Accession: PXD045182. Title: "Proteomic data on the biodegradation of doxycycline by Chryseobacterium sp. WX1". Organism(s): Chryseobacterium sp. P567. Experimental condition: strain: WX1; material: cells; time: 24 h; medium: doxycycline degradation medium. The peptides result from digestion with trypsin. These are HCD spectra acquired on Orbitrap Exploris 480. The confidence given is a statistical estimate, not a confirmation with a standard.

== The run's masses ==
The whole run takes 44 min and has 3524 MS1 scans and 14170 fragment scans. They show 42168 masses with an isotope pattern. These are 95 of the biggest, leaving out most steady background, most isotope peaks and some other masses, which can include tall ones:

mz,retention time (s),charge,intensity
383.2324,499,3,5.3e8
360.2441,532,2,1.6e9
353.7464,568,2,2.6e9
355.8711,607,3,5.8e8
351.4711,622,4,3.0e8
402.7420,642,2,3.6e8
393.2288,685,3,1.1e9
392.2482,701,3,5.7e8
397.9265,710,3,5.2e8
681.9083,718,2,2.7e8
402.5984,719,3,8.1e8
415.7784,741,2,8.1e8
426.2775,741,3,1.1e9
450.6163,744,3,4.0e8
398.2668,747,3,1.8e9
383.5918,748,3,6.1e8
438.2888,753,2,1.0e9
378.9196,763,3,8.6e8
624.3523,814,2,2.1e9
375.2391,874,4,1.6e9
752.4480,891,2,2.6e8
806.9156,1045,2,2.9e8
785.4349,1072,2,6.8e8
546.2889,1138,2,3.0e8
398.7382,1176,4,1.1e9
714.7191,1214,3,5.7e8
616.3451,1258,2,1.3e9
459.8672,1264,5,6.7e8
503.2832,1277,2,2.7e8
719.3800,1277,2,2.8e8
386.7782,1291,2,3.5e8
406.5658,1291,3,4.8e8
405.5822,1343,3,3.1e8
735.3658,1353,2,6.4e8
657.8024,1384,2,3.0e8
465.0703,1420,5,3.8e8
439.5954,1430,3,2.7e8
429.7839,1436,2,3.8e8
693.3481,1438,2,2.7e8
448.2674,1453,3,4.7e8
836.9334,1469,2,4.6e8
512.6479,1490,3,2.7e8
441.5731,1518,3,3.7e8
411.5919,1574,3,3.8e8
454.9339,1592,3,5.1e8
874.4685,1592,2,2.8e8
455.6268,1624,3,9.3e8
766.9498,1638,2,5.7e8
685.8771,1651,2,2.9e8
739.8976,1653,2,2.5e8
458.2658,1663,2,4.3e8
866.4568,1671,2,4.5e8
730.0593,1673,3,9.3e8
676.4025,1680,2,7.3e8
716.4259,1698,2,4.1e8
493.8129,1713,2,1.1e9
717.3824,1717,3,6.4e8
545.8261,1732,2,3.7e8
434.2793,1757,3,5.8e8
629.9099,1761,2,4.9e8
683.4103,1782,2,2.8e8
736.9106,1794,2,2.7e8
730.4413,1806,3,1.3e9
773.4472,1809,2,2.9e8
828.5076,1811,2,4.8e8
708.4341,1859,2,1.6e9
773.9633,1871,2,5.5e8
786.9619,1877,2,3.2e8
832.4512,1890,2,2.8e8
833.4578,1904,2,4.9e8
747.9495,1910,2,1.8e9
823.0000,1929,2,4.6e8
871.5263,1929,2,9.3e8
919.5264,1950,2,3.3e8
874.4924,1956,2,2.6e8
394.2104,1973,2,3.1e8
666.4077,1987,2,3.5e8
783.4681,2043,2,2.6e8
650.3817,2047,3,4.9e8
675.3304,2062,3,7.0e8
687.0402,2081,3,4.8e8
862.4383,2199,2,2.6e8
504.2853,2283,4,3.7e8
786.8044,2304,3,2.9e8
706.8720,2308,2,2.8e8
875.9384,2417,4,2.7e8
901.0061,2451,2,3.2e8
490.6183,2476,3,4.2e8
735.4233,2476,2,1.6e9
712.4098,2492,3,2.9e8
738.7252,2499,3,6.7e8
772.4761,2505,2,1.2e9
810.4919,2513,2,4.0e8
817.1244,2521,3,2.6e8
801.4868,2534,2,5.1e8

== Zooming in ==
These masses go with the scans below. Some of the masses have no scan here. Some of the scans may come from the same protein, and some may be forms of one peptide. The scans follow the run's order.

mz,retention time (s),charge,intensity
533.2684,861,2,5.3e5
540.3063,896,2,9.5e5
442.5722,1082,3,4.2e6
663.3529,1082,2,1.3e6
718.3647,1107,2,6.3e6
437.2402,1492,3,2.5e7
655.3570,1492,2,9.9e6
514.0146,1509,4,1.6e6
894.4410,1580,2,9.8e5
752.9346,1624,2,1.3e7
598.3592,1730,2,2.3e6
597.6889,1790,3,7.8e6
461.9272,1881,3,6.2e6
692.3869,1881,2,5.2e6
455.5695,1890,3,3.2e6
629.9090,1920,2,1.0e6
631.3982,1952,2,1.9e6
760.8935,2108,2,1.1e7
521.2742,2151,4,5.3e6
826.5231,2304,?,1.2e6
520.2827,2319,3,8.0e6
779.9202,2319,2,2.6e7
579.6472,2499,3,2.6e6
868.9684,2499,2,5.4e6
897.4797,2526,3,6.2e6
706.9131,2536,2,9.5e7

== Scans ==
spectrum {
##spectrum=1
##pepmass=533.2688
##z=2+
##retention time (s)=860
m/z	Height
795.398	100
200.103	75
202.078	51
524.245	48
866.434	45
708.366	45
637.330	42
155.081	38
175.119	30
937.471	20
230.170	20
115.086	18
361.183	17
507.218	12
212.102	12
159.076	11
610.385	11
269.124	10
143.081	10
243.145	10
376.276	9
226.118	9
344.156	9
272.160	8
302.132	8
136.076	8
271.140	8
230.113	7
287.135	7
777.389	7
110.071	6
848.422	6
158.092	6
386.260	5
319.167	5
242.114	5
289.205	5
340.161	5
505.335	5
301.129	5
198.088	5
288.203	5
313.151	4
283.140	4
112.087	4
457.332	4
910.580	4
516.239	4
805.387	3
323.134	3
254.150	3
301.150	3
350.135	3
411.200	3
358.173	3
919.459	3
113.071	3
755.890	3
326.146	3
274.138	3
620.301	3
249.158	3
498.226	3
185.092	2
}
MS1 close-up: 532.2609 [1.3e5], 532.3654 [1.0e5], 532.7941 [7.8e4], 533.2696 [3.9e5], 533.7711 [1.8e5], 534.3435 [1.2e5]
Best match: GAAASALYGER [0.99]
Annotation:
112.09: immonium R-NH3
115.09: int. AA-CO
136.08: immonium Y
143.08: int. AA
158.09: y1-NH3
159.08: int. AS
175.12: y1
200.10: b3
212.10: int. AAS-H2O
230.11: int. AAS
243.15: a4
254.15: int. SAL-H2O
271.14: b4
272.16: int. SAL
287.14: y2-NH3
301.15: int. AAAS
319.17: y5++
340.16: b5-H2O
344.16: y3-NH3
350.14: int. YGE
358.17: b5
361.18: y3
411.20: b6-H2O
507.22: y4-NH3
524.25: y4
620.30: y5-NH3
637.33: y5
708.37: y6
777.39: y7-H2O
795.40: y7
848.42: y8-H2O
866.43: y8
919.46: y9-H2O
937.47: y9

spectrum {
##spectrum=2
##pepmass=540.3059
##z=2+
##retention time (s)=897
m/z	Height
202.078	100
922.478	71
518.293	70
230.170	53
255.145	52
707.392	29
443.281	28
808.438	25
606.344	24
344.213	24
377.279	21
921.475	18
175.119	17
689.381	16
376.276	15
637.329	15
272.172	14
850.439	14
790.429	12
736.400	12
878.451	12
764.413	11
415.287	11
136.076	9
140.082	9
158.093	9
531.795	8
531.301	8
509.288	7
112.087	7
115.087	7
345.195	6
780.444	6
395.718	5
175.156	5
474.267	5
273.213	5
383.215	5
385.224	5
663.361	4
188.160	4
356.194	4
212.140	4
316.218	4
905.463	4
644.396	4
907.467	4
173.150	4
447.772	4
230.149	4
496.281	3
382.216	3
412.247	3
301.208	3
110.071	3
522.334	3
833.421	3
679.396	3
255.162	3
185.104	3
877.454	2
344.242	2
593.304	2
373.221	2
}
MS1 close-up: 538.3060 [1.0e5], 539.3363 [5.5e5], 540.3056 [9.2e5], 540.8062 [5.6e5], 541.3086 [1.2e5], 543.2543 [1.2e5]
Best match: [+229.1629]-NVYTTPR [0.99]
Annotation:
112.09: immonium R-NH3
136.08: immonium Y
158.09: y1-NH3
175.12: y1
230.17: cleaved tag
255.15: y2-NH3
272.17: y2
316.22: a1
344.21: b1
356.19: y3-NH3
373.22: y3
415.29: a2
443.28: b2
474.27: y4
531.30: prec-H2O++
531.80: prec-NH3++
606.34: b3
637.33: y5
679.40: a4
689.38: b4-H2O
707.39: b4
736.40: y6
780.44: a5
790.43: b5-H2O
808.44: b5

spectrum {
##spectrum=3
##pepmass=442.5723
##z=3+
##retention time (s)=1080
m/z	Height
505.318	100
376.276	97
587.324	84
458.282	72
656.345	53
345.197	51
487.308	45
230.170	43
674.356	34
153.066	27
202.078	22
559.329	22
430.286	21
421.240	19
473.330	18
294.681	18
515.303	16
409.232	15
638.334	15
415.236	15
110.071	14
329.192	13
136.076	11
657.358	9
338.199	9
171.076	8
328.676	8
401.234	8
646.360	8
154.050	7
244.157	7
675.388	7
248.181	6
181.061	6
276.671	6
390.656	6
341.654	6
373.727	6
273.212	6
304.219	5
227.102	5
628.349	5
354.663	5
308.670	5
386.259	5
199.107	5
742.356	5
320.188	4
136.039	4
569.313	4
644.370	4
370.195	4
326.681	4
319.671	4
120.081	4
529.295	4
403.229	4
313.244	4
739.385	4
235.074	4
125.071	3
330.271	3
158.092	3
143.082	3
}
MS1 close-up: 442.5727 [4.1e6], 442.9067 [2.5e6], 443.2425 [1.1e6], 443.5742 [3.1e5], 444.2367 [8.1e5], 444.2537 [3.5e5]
Best match: [+229.1629]-DLESM[+15.9949]EK[+229.1629] [0.99]
Annotation:
230.17: cleaved tag
235.07: int. SM[+15.9949]
244.16: y2-H2O++
294.68: y3-CH4SO++
326.68: y3++
338.20: y4-CH4SO++
345.20: b1
370.20: y4++
376.28: y1
421.24: prec-CH4SO+++
430.29: a2
458.28: b2
487.31: y2-H2O
505.32: y2
559.33: a3
569.31: b3-H2O
587.32: b3
646.36: a4
656.35: b4-H2O
674.36: b4
675.39: y4-CH4SO
739.39: y4

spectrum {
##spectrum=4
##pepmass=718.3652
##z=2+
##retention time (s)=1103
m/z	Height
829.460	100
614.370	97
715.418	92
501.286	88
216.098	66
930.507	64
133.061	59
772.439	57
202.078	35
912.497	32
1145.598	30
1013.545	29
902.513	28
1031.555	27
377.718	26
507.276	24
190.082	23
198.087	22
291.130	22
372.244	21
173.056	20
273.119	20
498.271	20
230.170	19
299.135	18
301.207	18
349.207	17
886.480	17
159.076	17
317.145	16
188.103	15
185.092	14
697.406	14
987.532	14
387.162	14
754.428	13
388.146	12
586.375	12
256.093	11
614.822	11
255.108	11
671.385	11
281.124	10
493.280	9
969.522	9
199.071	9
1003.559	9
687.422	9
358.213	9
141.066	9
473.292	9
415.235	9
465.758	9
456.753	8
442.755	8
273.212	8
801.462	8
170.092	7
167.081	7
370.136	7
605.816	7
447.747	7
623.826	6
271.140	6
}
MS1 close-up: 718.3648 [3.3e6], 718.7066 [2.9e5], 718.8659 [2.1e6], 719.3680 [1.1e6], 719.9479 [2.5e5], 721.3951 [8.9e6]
Best match: [+229.1629]-AAELTGGTTNTGN [0.99]
Annotation:
133.06: y1
141.07: int. TG-H2O
159.08: int. TG
173.06: y2-NH3
188.10: int. TN-CO
190.08: y2
198.09: int. TN-H2O
216.10: int. TN
230.17: cleaved tag
273.12: y3-H2O
273.21: a1
291.13: y3
299.14: int. TTN-H2O
301.21: b1
317.15: int. TTN
372.24: b2
387.16: y4-H2O
388.15: y4-NH3
473.29: a3
501.29: b3
586.38: a4
614.37: b4
687.42: a5
697.41: b5-H2O
715.42: b5
754.43: b6-H2O
772.44: b6
801.46: a7
829.46: b7
902.51: a8
912.50: b8-H2O
930.51: b8
1003.56: a9
1013.55: b9-H2O
1031.56: b9
1145.60: b10

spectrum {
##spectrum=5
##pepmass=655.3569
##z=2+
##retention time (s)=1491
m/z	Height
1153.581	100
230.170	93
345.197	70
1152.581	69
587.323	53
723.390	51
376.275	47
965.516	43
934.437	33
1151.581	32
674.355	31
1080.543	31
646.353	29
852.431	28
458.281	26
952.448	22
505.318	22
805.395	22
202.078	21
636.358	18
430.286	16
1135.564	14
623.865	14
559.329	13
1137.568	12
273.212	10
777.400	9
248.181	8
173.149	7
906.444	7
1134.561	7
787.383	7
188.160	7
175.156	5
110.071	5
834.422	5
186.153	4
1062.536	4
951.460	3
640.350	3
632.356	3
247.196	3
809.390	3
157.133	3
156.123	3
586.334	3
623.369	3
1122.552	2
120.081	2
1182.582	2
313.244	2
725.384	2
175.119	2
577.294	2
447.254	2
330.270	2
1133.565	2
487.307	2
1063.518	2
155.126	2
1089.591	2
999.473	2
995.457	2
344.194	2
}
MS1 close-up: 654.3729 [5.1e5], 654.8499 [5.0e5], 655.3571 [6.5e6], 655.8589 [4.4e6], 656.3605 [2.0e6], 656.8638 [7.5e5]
Compared with scan 3, the neutral mass is about 16.00 Da lighter. Recurring here: scan 3's b1, b2, b3, b4, y1 and y2. Shifted by that mass: scan 3's y4 to 723.39.
Best match: [+229.1629]-DLESMEK[+229.1629] [0.99]
Annotation:
230.17: cleaved tag
345.20: b1
376.28: y1
430.29: a2
458.28: b2
487.31: y2-H2O
505.32: y2
559.33: a3
587.32: b3
636.36: y3
646.35: prec-H2O++
674.36: b4
723.39: y4
777.40: a5
787.38: b5-H2O
805.40: b5
834.42: y5-H2O
852.43: y5
906.44: a6
934.44: b6
965.52: y6

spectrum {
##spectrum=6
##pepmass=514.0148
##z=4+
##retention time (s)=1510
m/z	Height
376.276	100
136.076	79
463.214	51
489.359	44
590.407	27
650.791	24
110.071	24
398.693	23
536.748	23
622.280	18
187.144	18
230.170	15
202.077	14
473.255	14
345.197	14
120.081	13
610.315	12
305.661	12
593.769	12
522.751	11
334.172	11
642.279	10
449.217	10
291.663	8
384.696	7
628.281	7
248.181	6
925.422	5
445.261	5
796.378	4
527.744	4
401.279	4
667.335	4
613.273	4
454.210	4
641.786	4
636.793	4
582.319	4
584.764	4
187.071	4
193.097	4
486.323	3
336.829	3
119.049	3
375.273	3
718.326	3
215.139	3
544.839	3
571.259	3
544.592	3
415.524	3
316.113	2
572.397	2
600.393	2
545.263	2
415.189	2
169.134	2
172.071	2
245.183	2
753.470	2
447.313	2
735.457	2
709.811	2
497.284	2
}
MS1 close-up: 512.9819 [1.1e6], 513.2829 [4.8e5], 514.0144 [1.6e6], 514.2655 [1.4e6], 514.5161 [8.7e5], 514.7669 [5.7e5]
Best match: [+229.1629]-N[+0.9840]GAHGEEFNGGYTIK[+229.1629] [0.99]
Annotation:
110.07: immonium H
120.08: immonium F
136.08: immonium Y
172.07: int. NG
187.07: int. GE
187.14: int. TI-CO
215.14: int. TI
230.17: cleaved tag
245.18: y2++
305.66: b4++
316.11: int. GEE
334.17: b5++
345.20: b1
376.28: y1
398.69: b6++
445.26: a3
454.21: b7-H2O++
463.21: b7++
473.26: b3
489.36: y2
527.74: b8-H2O++
536.75: b8++
572.40: y3-H2O
582.32: a4
584.76: b9-H2O++
590.41: y3
593.77: b9++
610.32: b4
613.27: b10-H2O++
622.28: b10++
641.79: b11-H2O++
642.28: b11-NH3++
650.79: b11++
667.34: b5
735.46: y4-H2O
753.47: y4
796.38: b6
925.42: b7

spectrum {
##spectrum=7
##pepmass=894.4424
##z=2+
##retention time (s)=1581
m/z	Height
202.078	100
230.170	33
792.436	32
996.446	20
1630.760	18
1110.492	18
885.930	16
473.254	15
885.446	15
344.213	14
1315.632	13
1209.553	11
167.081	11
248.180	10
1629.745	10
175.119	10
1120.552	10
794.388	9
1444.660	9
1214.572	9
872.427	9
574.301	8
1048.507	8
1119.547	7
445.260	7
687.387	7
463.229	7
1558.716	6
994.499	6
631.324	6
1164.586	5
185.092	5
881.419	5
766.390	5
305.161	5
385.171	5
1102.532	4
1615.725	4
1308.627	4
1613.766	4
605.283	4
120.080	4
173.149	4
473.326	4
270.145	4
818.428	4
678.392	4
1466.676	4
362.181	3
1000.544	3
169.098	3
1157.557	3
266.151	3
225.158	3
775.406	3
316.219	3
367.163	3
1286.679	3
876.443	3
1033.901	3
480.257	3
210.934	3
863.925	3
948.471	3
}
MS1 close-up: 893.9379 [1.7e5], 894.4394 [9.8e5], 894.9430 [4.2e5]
Best match: [+229.1629]-NETGYSDNIVSGFR [0.98]
Annotation:
120.08: immonium F
175.12: y1
230.17: cleaved tag
305.16: y2-NH3
316.22: a1
344.21: b1
362.18: y3-NH3
445.26: a2
473.25: b2
574.30: b3
631.32: b4
678.39: y6
766.39: a5
775.41: y7-NH3
792.44: y7
794.39: b5
881.42: b6
885.93: prec-NH3++
994.50: y9
996.45: b7
1110.49: b8
1157.56: y10
1214.57: y11
1315.63: y12
1444.66: y13
1613.77: b13

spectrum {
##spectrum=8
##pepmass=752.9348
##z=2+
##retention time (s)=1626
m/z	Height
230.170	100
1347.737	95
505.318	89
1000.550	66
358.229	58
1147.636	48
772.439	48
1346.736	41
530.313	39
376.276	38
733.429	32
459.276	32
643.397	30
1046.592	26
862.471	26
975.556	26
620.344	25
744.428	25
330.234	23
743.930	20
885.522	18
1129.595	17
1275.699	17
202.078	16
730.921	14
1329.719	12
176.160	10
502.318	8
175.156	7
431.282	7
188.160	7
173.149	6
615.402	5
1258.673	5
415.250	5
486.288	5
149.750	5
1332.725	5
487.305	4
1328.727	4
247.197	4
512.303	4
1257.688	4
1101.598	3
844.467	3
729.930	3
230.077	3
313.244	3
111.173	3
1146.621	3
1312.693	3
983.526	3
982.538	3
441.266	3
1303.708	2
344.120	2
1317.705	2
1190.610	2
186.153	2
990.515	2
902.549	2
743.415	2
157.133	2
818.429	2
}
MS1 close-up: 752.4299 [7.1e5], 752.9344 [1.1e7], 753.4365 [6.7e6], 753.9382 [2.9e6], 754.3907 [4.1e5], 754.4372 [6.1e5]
Best match: [+229.1629]-QTALELDEK[+229.1629] [0.99]
Annotation:
230.17: cleaved tag
330.23: a1
358.23: b1
376.28: y1
431.28: a2
441.27: b2-H2O
459.28: b2
487.31: y2-H2O
502.32: a3
505.32: y2
512.30: b3-H2O
530.31: b3
615.40: a4
620.34: y3
643.40: b4
733.43: y4
743.93: prec-H2O++
744.43: prec-NH3++
772.44: b5
844.47: y5-H2O
862.47: y5
885.52: b6
975.56: y6
982.54: b7-H2O
983.53: b7-NH3
1000.55: b7
1046.59: y7
1101.60: a8
1129.60: b8
1147.64: y8

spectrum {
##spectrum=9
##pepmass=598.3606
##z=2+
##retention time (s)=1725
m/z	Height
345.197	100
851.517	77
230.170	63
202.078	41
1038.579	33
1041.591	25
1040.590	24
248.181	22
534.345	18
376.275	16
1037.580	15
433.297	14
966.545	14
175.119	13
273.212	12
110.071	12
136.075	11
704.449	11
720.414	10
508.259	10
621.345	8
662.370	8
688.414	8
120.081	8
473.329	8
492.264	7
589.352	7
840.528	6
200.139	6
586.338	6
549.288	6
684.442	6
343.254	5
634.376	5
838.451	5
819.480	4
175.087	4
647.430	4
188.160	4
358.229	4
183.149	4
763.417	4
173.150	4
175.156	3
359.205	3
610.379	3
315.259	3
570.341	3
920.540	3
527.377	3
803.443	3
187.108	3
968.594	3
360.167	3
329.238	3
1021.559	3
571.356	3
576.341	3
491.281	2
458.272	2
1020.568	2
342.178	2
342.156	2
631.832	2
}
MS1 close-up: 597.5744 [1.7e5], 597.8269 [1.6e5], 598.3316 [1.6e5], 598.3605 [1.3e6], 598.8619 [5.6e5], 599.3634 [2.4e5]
Best match: [+229.1629]-N[+0.9840]FGITGK[+229.1629] [0.99]
Annotation:
120.08: immonium F
230.17: cleaved tag
345.20: b1
376.28: y1
433.30: y2
492.26: b2
534.35: y3
549.29: b3
589.35: prec-H2O++
634.38: a4
647.43: y4
662.37: b4
704.45: y5
763.42: b5
851.52: y6

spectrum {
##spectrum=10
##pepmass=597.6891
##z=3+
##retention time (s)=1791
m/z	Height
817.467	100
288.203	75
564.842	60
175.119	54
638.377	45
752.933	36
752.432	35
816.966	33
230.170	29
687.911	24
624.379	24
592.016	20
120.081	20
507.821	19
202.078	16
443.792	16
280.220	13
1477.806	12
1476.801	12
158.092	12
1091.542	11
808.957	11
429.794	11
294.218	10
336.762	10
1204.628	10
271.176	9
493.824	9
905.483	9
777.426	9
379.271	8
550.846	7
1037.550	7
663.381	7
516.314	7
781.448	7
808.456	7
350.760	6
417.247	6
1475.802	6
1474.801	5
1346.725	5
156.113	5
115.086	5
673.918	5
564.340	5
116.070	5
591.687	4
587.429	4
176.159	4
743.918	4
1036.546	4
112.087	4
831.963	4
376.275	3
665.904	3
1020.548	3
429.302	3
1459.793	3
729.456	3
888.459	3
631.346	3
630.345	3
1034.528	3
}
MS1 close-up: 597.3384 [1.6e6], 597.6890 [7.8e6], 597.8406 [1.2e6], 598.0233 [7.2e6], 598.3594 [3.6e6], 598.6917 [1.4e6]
Best match: [+229.1629]-K[+229.1629]LGEQNFVELR [0.99]
Annotation:
112.09: immonium R-NH3
120.08: immonium F
158.09: y1-NH3
175.12: y1
230.17: cleaved tag
271.18: y2-NH3
288.20: y2
294.22: b1++
350.76: b2++
379.27: b3++
417.25: y3
443.79: b4++
507.82: b5++
516.31: y4
564.84: b6++
587.43: b1
591.69: prec-H2O+++
592.02: prec-NH3+++
638.38: b7++
663.38: y5
687.91: b8++
743.92: b9-NH3++
752.43: b9++
752.93: b9++ 13C
777.43: y6
888.46: y7-NH3
905.48: y7
1034.53: y8
1091.54: y9
1204.63: y10

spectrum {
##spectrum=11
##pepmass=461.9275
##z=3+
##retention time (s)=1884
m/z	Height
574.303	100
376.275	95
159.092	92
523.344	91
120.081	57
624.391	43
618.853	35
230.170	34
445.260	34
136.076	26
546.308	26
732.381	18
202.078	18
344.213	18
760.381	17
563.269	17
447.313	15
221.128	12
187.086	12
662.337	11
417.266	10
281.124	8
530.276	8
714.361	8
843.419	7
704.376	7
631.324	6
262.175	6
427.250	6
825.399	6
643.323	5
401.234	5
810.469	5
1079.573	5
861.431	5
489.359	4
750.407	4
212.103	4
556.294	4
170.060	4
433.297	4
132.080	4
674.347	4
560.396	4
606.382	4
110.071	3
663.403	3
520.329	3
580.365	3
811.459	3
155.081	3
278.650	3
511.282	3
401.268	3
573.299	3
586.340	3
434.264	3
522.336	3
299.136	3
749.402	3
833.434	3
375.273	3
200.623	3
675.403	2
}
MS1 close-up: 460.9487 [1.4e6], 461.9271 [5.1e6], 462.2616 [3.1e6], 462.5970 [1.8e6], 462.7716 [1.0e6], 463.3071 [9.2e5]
Best match: [+229.1629]-NTEWTFK[+229.1629] [0.90]
Annotation:
120.08: immonium F
159.09: immonium W
230.17: cleaved tag
262.18: y2++
344.21: b1
376.28: y1
417.27: a2
427.25: b2-H2O
445.26: b2
523.34: y2
546.31: a3
556.29: b3-H2O
574.30: b3
606.38: y3-H2O
624.39: y3
760.38: b4
810.47: y4
833.43: a5
843.42: b5-H2O
861.43: b5

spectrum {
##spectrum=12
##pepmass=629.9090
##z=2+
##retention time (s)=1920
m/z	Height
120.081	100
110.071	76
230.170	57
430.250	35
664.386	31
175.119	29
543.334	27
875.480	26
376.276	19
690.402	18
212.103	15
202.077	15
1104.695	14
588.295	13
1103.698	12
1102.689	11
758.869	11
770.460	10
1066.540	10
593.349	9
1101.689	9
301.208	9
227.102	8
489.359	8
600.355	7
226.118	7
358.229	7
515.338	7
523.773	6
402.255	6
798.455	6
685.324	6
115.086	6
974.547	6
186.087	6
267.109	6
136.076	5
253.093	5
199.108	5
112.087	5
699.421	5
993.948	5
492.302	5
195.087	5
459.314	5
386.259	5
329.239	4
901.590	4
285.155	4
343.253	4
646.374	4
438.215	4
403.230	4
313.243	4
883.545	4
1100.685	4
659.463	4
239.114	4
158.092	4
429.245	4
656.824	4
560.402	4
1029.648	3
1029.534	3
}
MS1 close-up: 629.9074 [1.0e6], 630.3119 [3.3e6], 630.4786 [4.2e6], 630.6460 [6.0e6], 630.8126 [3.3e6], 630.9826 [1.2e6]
Best match: [+229.1629]-QLEVALK[+229.1629] [0.70]
Annotation:
230.17: cleaved tag
358.23: b1
376.28: y1
489.36: y2
560.40: y3
600.36: b3
659.46: y4
699.42: b4
770.46: b5
883.55: b6
901.59: y6

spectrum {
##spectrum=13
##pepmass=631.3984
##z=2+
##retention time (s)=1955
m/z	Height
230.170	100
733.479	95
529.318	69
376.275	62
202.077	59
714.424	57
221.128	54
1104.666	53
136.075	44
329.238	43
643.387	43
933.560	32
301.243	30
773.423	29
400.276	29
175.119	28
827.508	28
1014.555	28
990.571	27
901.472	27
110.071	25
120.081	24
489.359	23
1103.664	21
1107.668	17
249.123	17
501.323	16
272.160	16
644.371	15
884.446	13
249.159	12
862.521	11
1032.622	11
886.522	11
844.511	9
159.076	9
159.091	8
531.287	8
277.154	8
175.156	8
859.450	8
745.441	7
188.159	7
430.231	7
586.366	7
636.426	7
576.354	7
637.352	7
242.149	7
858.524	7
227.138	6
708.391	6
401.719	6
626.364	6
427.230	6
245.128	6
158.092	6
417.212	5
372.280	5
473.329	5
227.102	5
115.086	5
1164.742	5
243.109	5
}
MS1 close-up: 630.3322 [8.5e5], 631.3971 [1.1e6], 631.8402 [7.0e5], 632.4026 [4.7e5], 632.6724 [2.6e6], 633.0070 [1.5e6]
Best match: [+229.1629]-VAEPFIK[+229.1629] [0.99]
Annotation:
120.08: immonium F
230.17: cleaved tag
301.24: a1
329.24: b1
372.28: a2
376.28: y1
400.28: b2
489.36: y2
501.32: a3
529.32: b3
626.36: b4
636.43: y3
733.48: y4
844.51: y5-H2O
858.52: a6
862.52: y5
886.52: b6
933.56: y6

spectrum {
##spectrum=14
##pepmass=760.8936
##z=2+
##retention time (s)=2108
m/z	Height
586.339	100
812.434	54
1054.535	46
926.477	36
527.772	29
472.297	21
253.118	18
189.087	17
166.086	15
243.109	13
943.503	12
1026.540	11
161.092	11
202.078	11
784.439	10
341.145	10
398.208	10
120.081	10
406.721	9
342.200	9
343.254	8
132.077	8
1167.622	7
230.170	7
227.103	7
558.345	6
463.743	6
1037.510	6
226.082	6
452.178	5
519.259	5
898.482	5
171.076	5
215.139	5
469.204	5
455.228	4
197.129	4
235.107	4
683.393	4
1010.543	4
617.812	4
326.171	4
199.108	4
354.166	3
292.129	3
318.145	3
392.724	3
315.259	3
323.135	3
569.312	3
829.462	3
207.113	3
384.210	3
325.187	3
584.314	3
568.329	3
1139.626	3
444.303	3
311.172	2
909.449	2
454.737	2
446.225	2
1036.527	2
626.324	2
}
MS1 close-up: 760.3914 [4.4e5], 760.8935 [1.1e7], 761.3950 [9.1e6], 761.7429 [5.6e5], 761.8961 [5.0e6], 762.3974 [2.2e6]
Best match: [+229.1629]-LENPENQITSF [0.99]
Annotation:
120.08: immonium F
161.09: int. TS-CO
166.09: y1
171.08: int. TS-H2O
189.09: int. TS
197.13: int. IT-H2O
199.11: int. PE-CO
215.14: int. IT
227.10: int. PE
230.17: cleaved tag
235.11: y2-H2O
243.11: int. NQ
253.12: y2
315.26: a1
323.14: int. ENP-H2O
341.15: int. ENP
343.25: b1
354.17: y3
444.30: a2
469.20: int. PENQ
472.30: b2
558.35: a3
568.33: b3-H2O
569.31: b3-NH3
586.34: b3
683.39: b4
784.44: a5
812.43: b5
898.48: a6
909.45: b6-NH3
926.48: b6
1026.54: a7
1036.53: b7-H2O
1037.51: b7-NH3
1054.54: b7
1139.63: a8
1167.62: b8

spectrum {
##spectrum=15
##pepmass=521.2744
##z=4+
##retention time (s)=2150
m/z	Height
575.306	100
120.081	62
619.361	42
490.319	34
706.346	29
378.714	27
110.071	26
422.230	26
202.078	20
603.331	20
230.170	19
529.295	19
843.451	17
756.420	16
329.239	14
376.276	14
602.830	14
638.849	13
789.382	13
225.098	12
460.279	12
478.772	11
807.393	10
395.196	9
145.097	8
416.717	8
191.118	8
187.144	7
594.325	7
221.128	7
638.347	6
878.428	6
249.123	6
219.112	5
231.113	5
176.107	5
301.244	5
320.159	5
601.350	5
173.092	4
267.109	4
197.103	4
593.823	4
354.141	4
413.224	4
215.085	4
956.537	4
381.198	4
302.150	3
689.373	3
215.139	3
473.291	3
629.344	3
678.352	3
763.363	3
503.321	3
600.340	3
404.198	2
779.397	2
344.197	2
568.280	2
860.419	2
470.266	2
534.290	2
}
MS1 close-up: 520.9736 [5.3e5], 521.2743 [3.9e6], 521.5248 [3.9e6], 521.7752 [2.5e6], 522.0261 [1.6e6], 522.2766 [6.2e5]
Best match: [+229.1629]-VMDMTAFTLSHENK[+229.1629] [0.99]
Annotation:
110.07: immonium H
120.08: immonium F
145.10: int. TA-CO
173.09: int. TA
187.14: int. TL-CO
191.12: int. AF-CO
197.10: int. SH-CO
215.14: int. TL
219.11: int. AF
221.13: int. FT-CO
225.10: int. SH
230.17: cleaved tag
231.11: int. FT-H2O
249.12: int. FT
267.11: int. HE
301.24: a1
302.15: int. TAF-H2O
320.16: int. TAF
329.24: b1
354.14: int. SHE
376.28: y1
378.71: y4++
413.22: y5-H2O++
422.23: y5++
460.28: b2
473.29: y2-NH3
478.77: y6++
490.32: y2
529.30: y7++
575.31: b3
593.82: y8-H2O++
601.35: y3-H2O
602.83: y8++
603.33: y8++ 13C
619.36: y3
629.34: y9-H2O++
638.35: y9++
678.35: a4
706.35: b4
756.42: y4
779.40: a5
789.38: b5-H2O
807.39: b5
843.45: y5
860.42: b6-H2O
878.43: b6
956.54: y6

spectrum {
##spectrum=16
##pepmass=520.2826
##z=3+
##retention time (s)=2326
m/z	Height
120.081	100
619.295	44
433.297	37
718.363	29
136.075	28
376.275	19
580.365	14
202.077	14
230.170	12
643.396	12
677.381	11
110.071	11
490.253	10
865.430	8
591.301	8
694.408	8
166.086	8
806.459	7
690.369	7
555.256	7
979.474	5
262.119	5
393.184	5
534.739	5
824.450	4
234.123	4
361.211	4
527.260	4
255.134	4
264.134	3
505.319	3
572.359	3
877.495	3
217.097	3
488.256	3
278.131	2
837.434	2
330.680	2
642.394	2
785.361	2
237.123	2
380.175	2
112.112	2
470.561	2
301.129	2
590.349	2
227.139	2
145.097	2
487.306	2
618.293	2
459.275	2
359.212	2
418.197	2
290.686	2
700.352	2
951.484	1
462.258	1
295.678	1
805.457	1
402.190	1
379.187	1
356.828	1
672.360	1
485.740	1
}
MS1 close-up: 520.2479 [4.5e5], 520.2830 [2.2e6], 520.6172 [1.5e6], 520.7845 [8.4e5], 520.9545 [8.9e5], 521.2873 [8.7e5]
Best match: [+229.1629]-MEEVFNFGK[+229.1629] [0.99]
Annotation:
120.08: immonium F
230.17: cleaved tag
234.12: int. FN-CO
262.12: int. FN
290.69: y3++
361.21: b1
376.28: y1
433.30: y2
462.26: a2
490.25: b2
580.37: y3
591.30: a3
619.30: b3
677.38: y4-NH3
690.37: a4
694.41: y4
700.35: b4-H2O
718.36: b4
824.45: y5-NH3
837.43: a5
865.43: b5
951.48: a6
979.47: b6

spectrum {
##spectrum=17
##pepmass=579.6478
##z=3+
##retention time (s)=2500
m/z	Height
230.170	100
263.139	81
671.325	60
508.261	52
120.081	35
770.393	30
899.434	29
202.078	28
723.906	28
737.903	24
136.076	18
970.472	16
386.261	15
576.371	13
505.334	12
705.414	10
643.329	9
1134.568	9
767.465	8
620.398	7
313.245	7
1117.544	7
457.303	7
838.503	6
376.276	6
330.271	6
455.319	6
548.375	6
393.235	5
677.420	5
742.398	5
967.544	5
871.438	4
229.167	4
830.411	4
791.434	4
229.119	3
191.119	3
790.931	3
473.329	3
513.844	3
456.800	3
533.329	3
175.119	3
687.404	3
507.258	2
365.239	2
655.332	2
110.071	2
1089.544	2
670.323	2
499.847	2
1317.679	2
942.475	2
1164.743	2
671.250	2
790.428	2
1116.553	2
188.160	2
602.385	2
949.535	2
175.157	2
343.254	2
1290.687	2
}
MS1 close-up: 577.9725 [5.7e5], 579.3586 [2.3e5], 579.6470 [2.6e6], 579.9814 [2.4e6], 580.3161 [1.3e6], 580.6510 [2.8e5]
Best match: [+229.1629]-YDYVEAFK[+229.1629]PF [0.99]
Annotation:
120.08: immonium F
136.08: immonium Y
229.12: int. VE
230.17: cleaved tag
263.14: y2
365.24: a1
393.24: b1
455.32: int. K[+229.1629]P
505.33: int. FK[+229.1629]
508.26: b2
576.37: int. AFK[+229.1629]
602.39: y3-H2O
620.40: y3
643.33: a3
671.33: b3
705.41: int. EAFK[+229.1629]
737.90: b8++
742.40: a4
767.47: y4
770.39: b4
838.50: y5
871.44: a5
899.43: b5
942.48: a6
949.54: y6-H2O
967.54: y6
970.47: b6
1089.54: a7
1117.54: b7

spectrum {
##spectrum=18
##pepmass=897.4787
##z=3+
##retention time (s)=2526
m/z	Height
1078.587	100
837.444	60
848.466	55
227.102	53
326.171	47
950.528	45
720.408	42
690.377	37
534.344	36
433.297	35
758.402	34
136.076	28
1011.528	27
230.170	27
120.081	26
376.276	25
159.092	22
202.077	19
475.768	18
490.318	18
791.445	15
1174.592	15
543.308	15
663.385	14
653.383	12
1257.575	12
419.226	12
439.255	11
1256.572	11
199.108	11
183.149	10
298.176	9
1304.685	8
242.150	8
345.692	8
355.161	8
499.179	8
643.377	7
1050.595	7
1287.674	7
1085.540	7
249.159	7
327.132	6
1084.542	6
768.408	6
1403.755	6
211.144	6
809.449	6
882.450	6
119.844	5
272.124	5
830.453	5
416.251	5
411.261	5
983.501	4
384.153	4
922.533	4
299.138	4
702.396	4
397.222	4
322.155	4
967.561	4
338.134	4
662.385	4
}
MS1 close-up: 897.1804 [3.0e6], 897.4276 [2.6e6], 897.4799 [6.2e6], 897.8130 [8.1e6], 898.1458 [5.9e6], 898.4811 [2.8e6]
Best match: [+229.1629]-ANQFFIQPEVLYYGAGETGK[+229.1629] [0.99]
Annotation:
120.08: immonium F
136.08: immonium Y
199.11: int. PE-CO
227.10: int. PE
230.17: cleaved tag
242.15: int. IQ
299.14: int. YY-CO
326.17: int. PEV
327.13: int. YY
355.16: int. QPE
376.28: y1
384.15: int. YYG
433.30: y2
439.26: int. PEVL
534.34: y3
543.31: b3
662.39: a4
663.39: y4
690.38: b4
702.40: y5-H2O
720.41: y5
758.40: y12++
791.45: y6
809.45: a5
830.45: y7-H2O
837.44: b5
848.47: y7
922.53: a6
950.53: b6
1011.53: y8
1050.60: a7
1078.59: b7
1174.59: y9
1287.67: y10
1304.69: b9
1403.76: b10

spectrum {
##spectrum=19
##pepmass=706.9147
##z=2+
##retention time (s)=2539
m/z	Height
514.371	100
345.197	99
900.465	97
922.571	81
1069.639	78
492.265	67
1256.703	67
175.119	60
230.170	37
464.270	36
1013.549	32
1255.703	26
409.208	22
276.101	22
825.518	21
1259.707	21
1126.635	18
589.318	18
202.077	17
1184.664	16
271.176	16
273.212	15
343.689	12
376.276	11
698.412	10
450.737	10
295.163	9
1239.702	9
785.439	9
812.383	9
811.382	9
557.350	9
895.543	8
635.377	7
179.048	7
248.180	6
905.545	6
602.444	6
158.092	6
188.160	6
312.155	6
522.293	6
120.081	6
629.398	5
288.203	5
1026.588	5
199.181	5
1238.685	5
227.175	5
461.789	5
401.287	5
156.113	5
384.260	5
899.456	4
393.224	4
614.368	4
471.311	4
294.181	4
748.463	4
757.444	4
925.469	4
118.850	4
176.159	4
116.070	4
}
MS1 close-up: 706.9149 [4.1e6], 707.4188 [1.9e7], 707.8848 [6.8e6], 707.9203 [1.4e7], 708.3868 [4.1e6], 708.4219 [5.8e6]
Best match: none found

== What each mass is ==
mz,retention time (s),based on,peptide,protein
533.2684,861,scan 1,GAAASALYGER,SusC/RagA family TonB-linked outer membrane protein (A0A0N0IX52)
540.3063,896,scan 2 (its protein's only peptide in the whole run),[+229.1629]-NVYTTPR,Class A beta-lactamase-related serine hydrolase (A0A411DP40) (rests on one peptide)
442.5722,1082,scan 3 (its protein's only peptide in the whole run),[+229.1629]-DLESM[+15.9949]EK[+229.1629],Uncharacterized protein (A0A411DK28) (rests on one peptide)
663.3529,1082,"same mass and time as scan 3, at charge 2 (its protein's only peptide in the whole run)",[+229.1629]-DLESM[+15.9949]EK[+229.1629],Uncharacterized protein (A0A411DK28) (rests on one peptide)
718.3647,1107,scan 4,[+229.1629]-AAELTGGTTNTGN,SusC/RagA family TonB-linked outer membrane protein (A0A0N0IX52)
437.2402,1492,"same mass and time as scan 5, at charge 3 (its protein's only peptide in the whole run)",[+229.1629]-DLESMEK[+229.1629],Uncharacterized protein (A0A411DK28) (rests on one peptide)
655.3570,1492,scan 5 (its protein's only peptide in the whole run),[+229.1629]-DLESMEK[+229.1629],Uncharacterized protein (A0A411DK28) (rests on one peptide)
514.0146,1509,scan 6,[+229.1629]-N[+0.9840]GAHGEEFNGGYTIK[+229.1629],M1 family peptidase (A0A411DSL7)
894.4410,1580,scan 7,[+229.1629]-NETGYSDNIVSGFR,SusC/RagA family TonB-linked outer membrane protein (A0A0N0IX52)
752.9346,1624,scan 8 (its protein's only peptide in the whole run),[+229.1629]-QTALELDEK[+229.1629],Uncharacterized protein (A0A411DMV0) (rests on one peptide)
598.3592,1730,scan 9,[+229.1629]-N[+0.9840]FGITGK[+229.1629],SusC/RagA family TonB-linked outer membrane protein (A0A0N0IX52)
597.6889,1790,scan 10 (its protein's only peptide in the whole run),[+229.1629]-K[+229.1629]LGEQNFVELR,Multidrug-efflux transporter (A0A5R9PNZ8) (rests on one peptide)
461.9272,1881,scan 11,[+229.1629]-NTEWTFK[+229.1629],M1 family peptidase (A0A411DSL7)
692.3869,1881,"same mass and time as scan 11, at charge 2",[+229.1629]-NTEWTFK[+229.1629],M1 family peptidase (A0A411DSL7)
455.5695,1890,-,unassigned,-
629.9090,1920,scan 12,[+229.1629]-QLEVALK[+229.1629] (uncertain),"a variant or close relative of PorT family protein (A0A411DJL2), if the peptide is right"
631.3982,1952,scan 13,[+229.1629]-VAEPFIK[+229.1629],pyrH
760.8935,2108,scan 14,[+229.1629]-LENPENQITSF,SPFH domain-containing protein (A0A411DLC5)
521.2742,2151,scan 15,[+229.1629]-VMDMTAFTLSHENK[+229.1629],pyrH
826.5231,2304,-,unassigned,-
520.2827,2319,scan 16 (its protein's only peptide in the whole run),[+229.1629]-MEEVFNFGK[+229.1629],3'-5' exonuclease (A0A411DJZ2) (rests on one peptide)
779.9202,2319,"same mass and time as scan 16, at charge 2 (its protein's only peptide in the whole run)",[+229.1629]-MEEVFNFGK[+229.1629],3'-5' exonuclease (A0A411DJZ2) (rests on one peptide)
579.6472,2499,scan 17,[+229.1629]-YDYVEAFK[+229.1629]PF,M1 family peptidase (A0A411DSL7)
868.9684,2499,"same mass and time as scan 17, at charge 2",[+229.1629]-YDYVEAFK[+229.1629]PF,M1 family peptidase (A0A411DSL7)
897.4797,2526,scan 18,[+229.1629]-ANQFFIQPEVLYYGAGETGK[+229.1629],PorT family protein (A0A411DJL2)
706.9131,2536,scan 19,unassigned,-

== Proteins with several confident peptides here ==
- Scans 1, 4, 7 and 9: 4 peptides of SusC/RagA family TonB-linked outer membrane protein (AOB46_06790, A0A0N0IX52, Chryseobacterium indologenes). These scans cover residues 59-71, 151-161, 349-362 and 431-437 of its 982 residues.
- Scans 6, 11 and 17: 3 peptides of M1 family peptidase (EU348_19920, A0A411DSL7, Chryseobacterium indologenes). These scans cover residues 29-38, 123-137 and 609-615 of its 646 residues.
- Scans 13 and 15: 2 peptides of Uridylate kinase (pyrH, A0A411DTJ0, Chryseobacterium indologenes). These scans cover residues 107-113 and 193-206 of its 235 residues.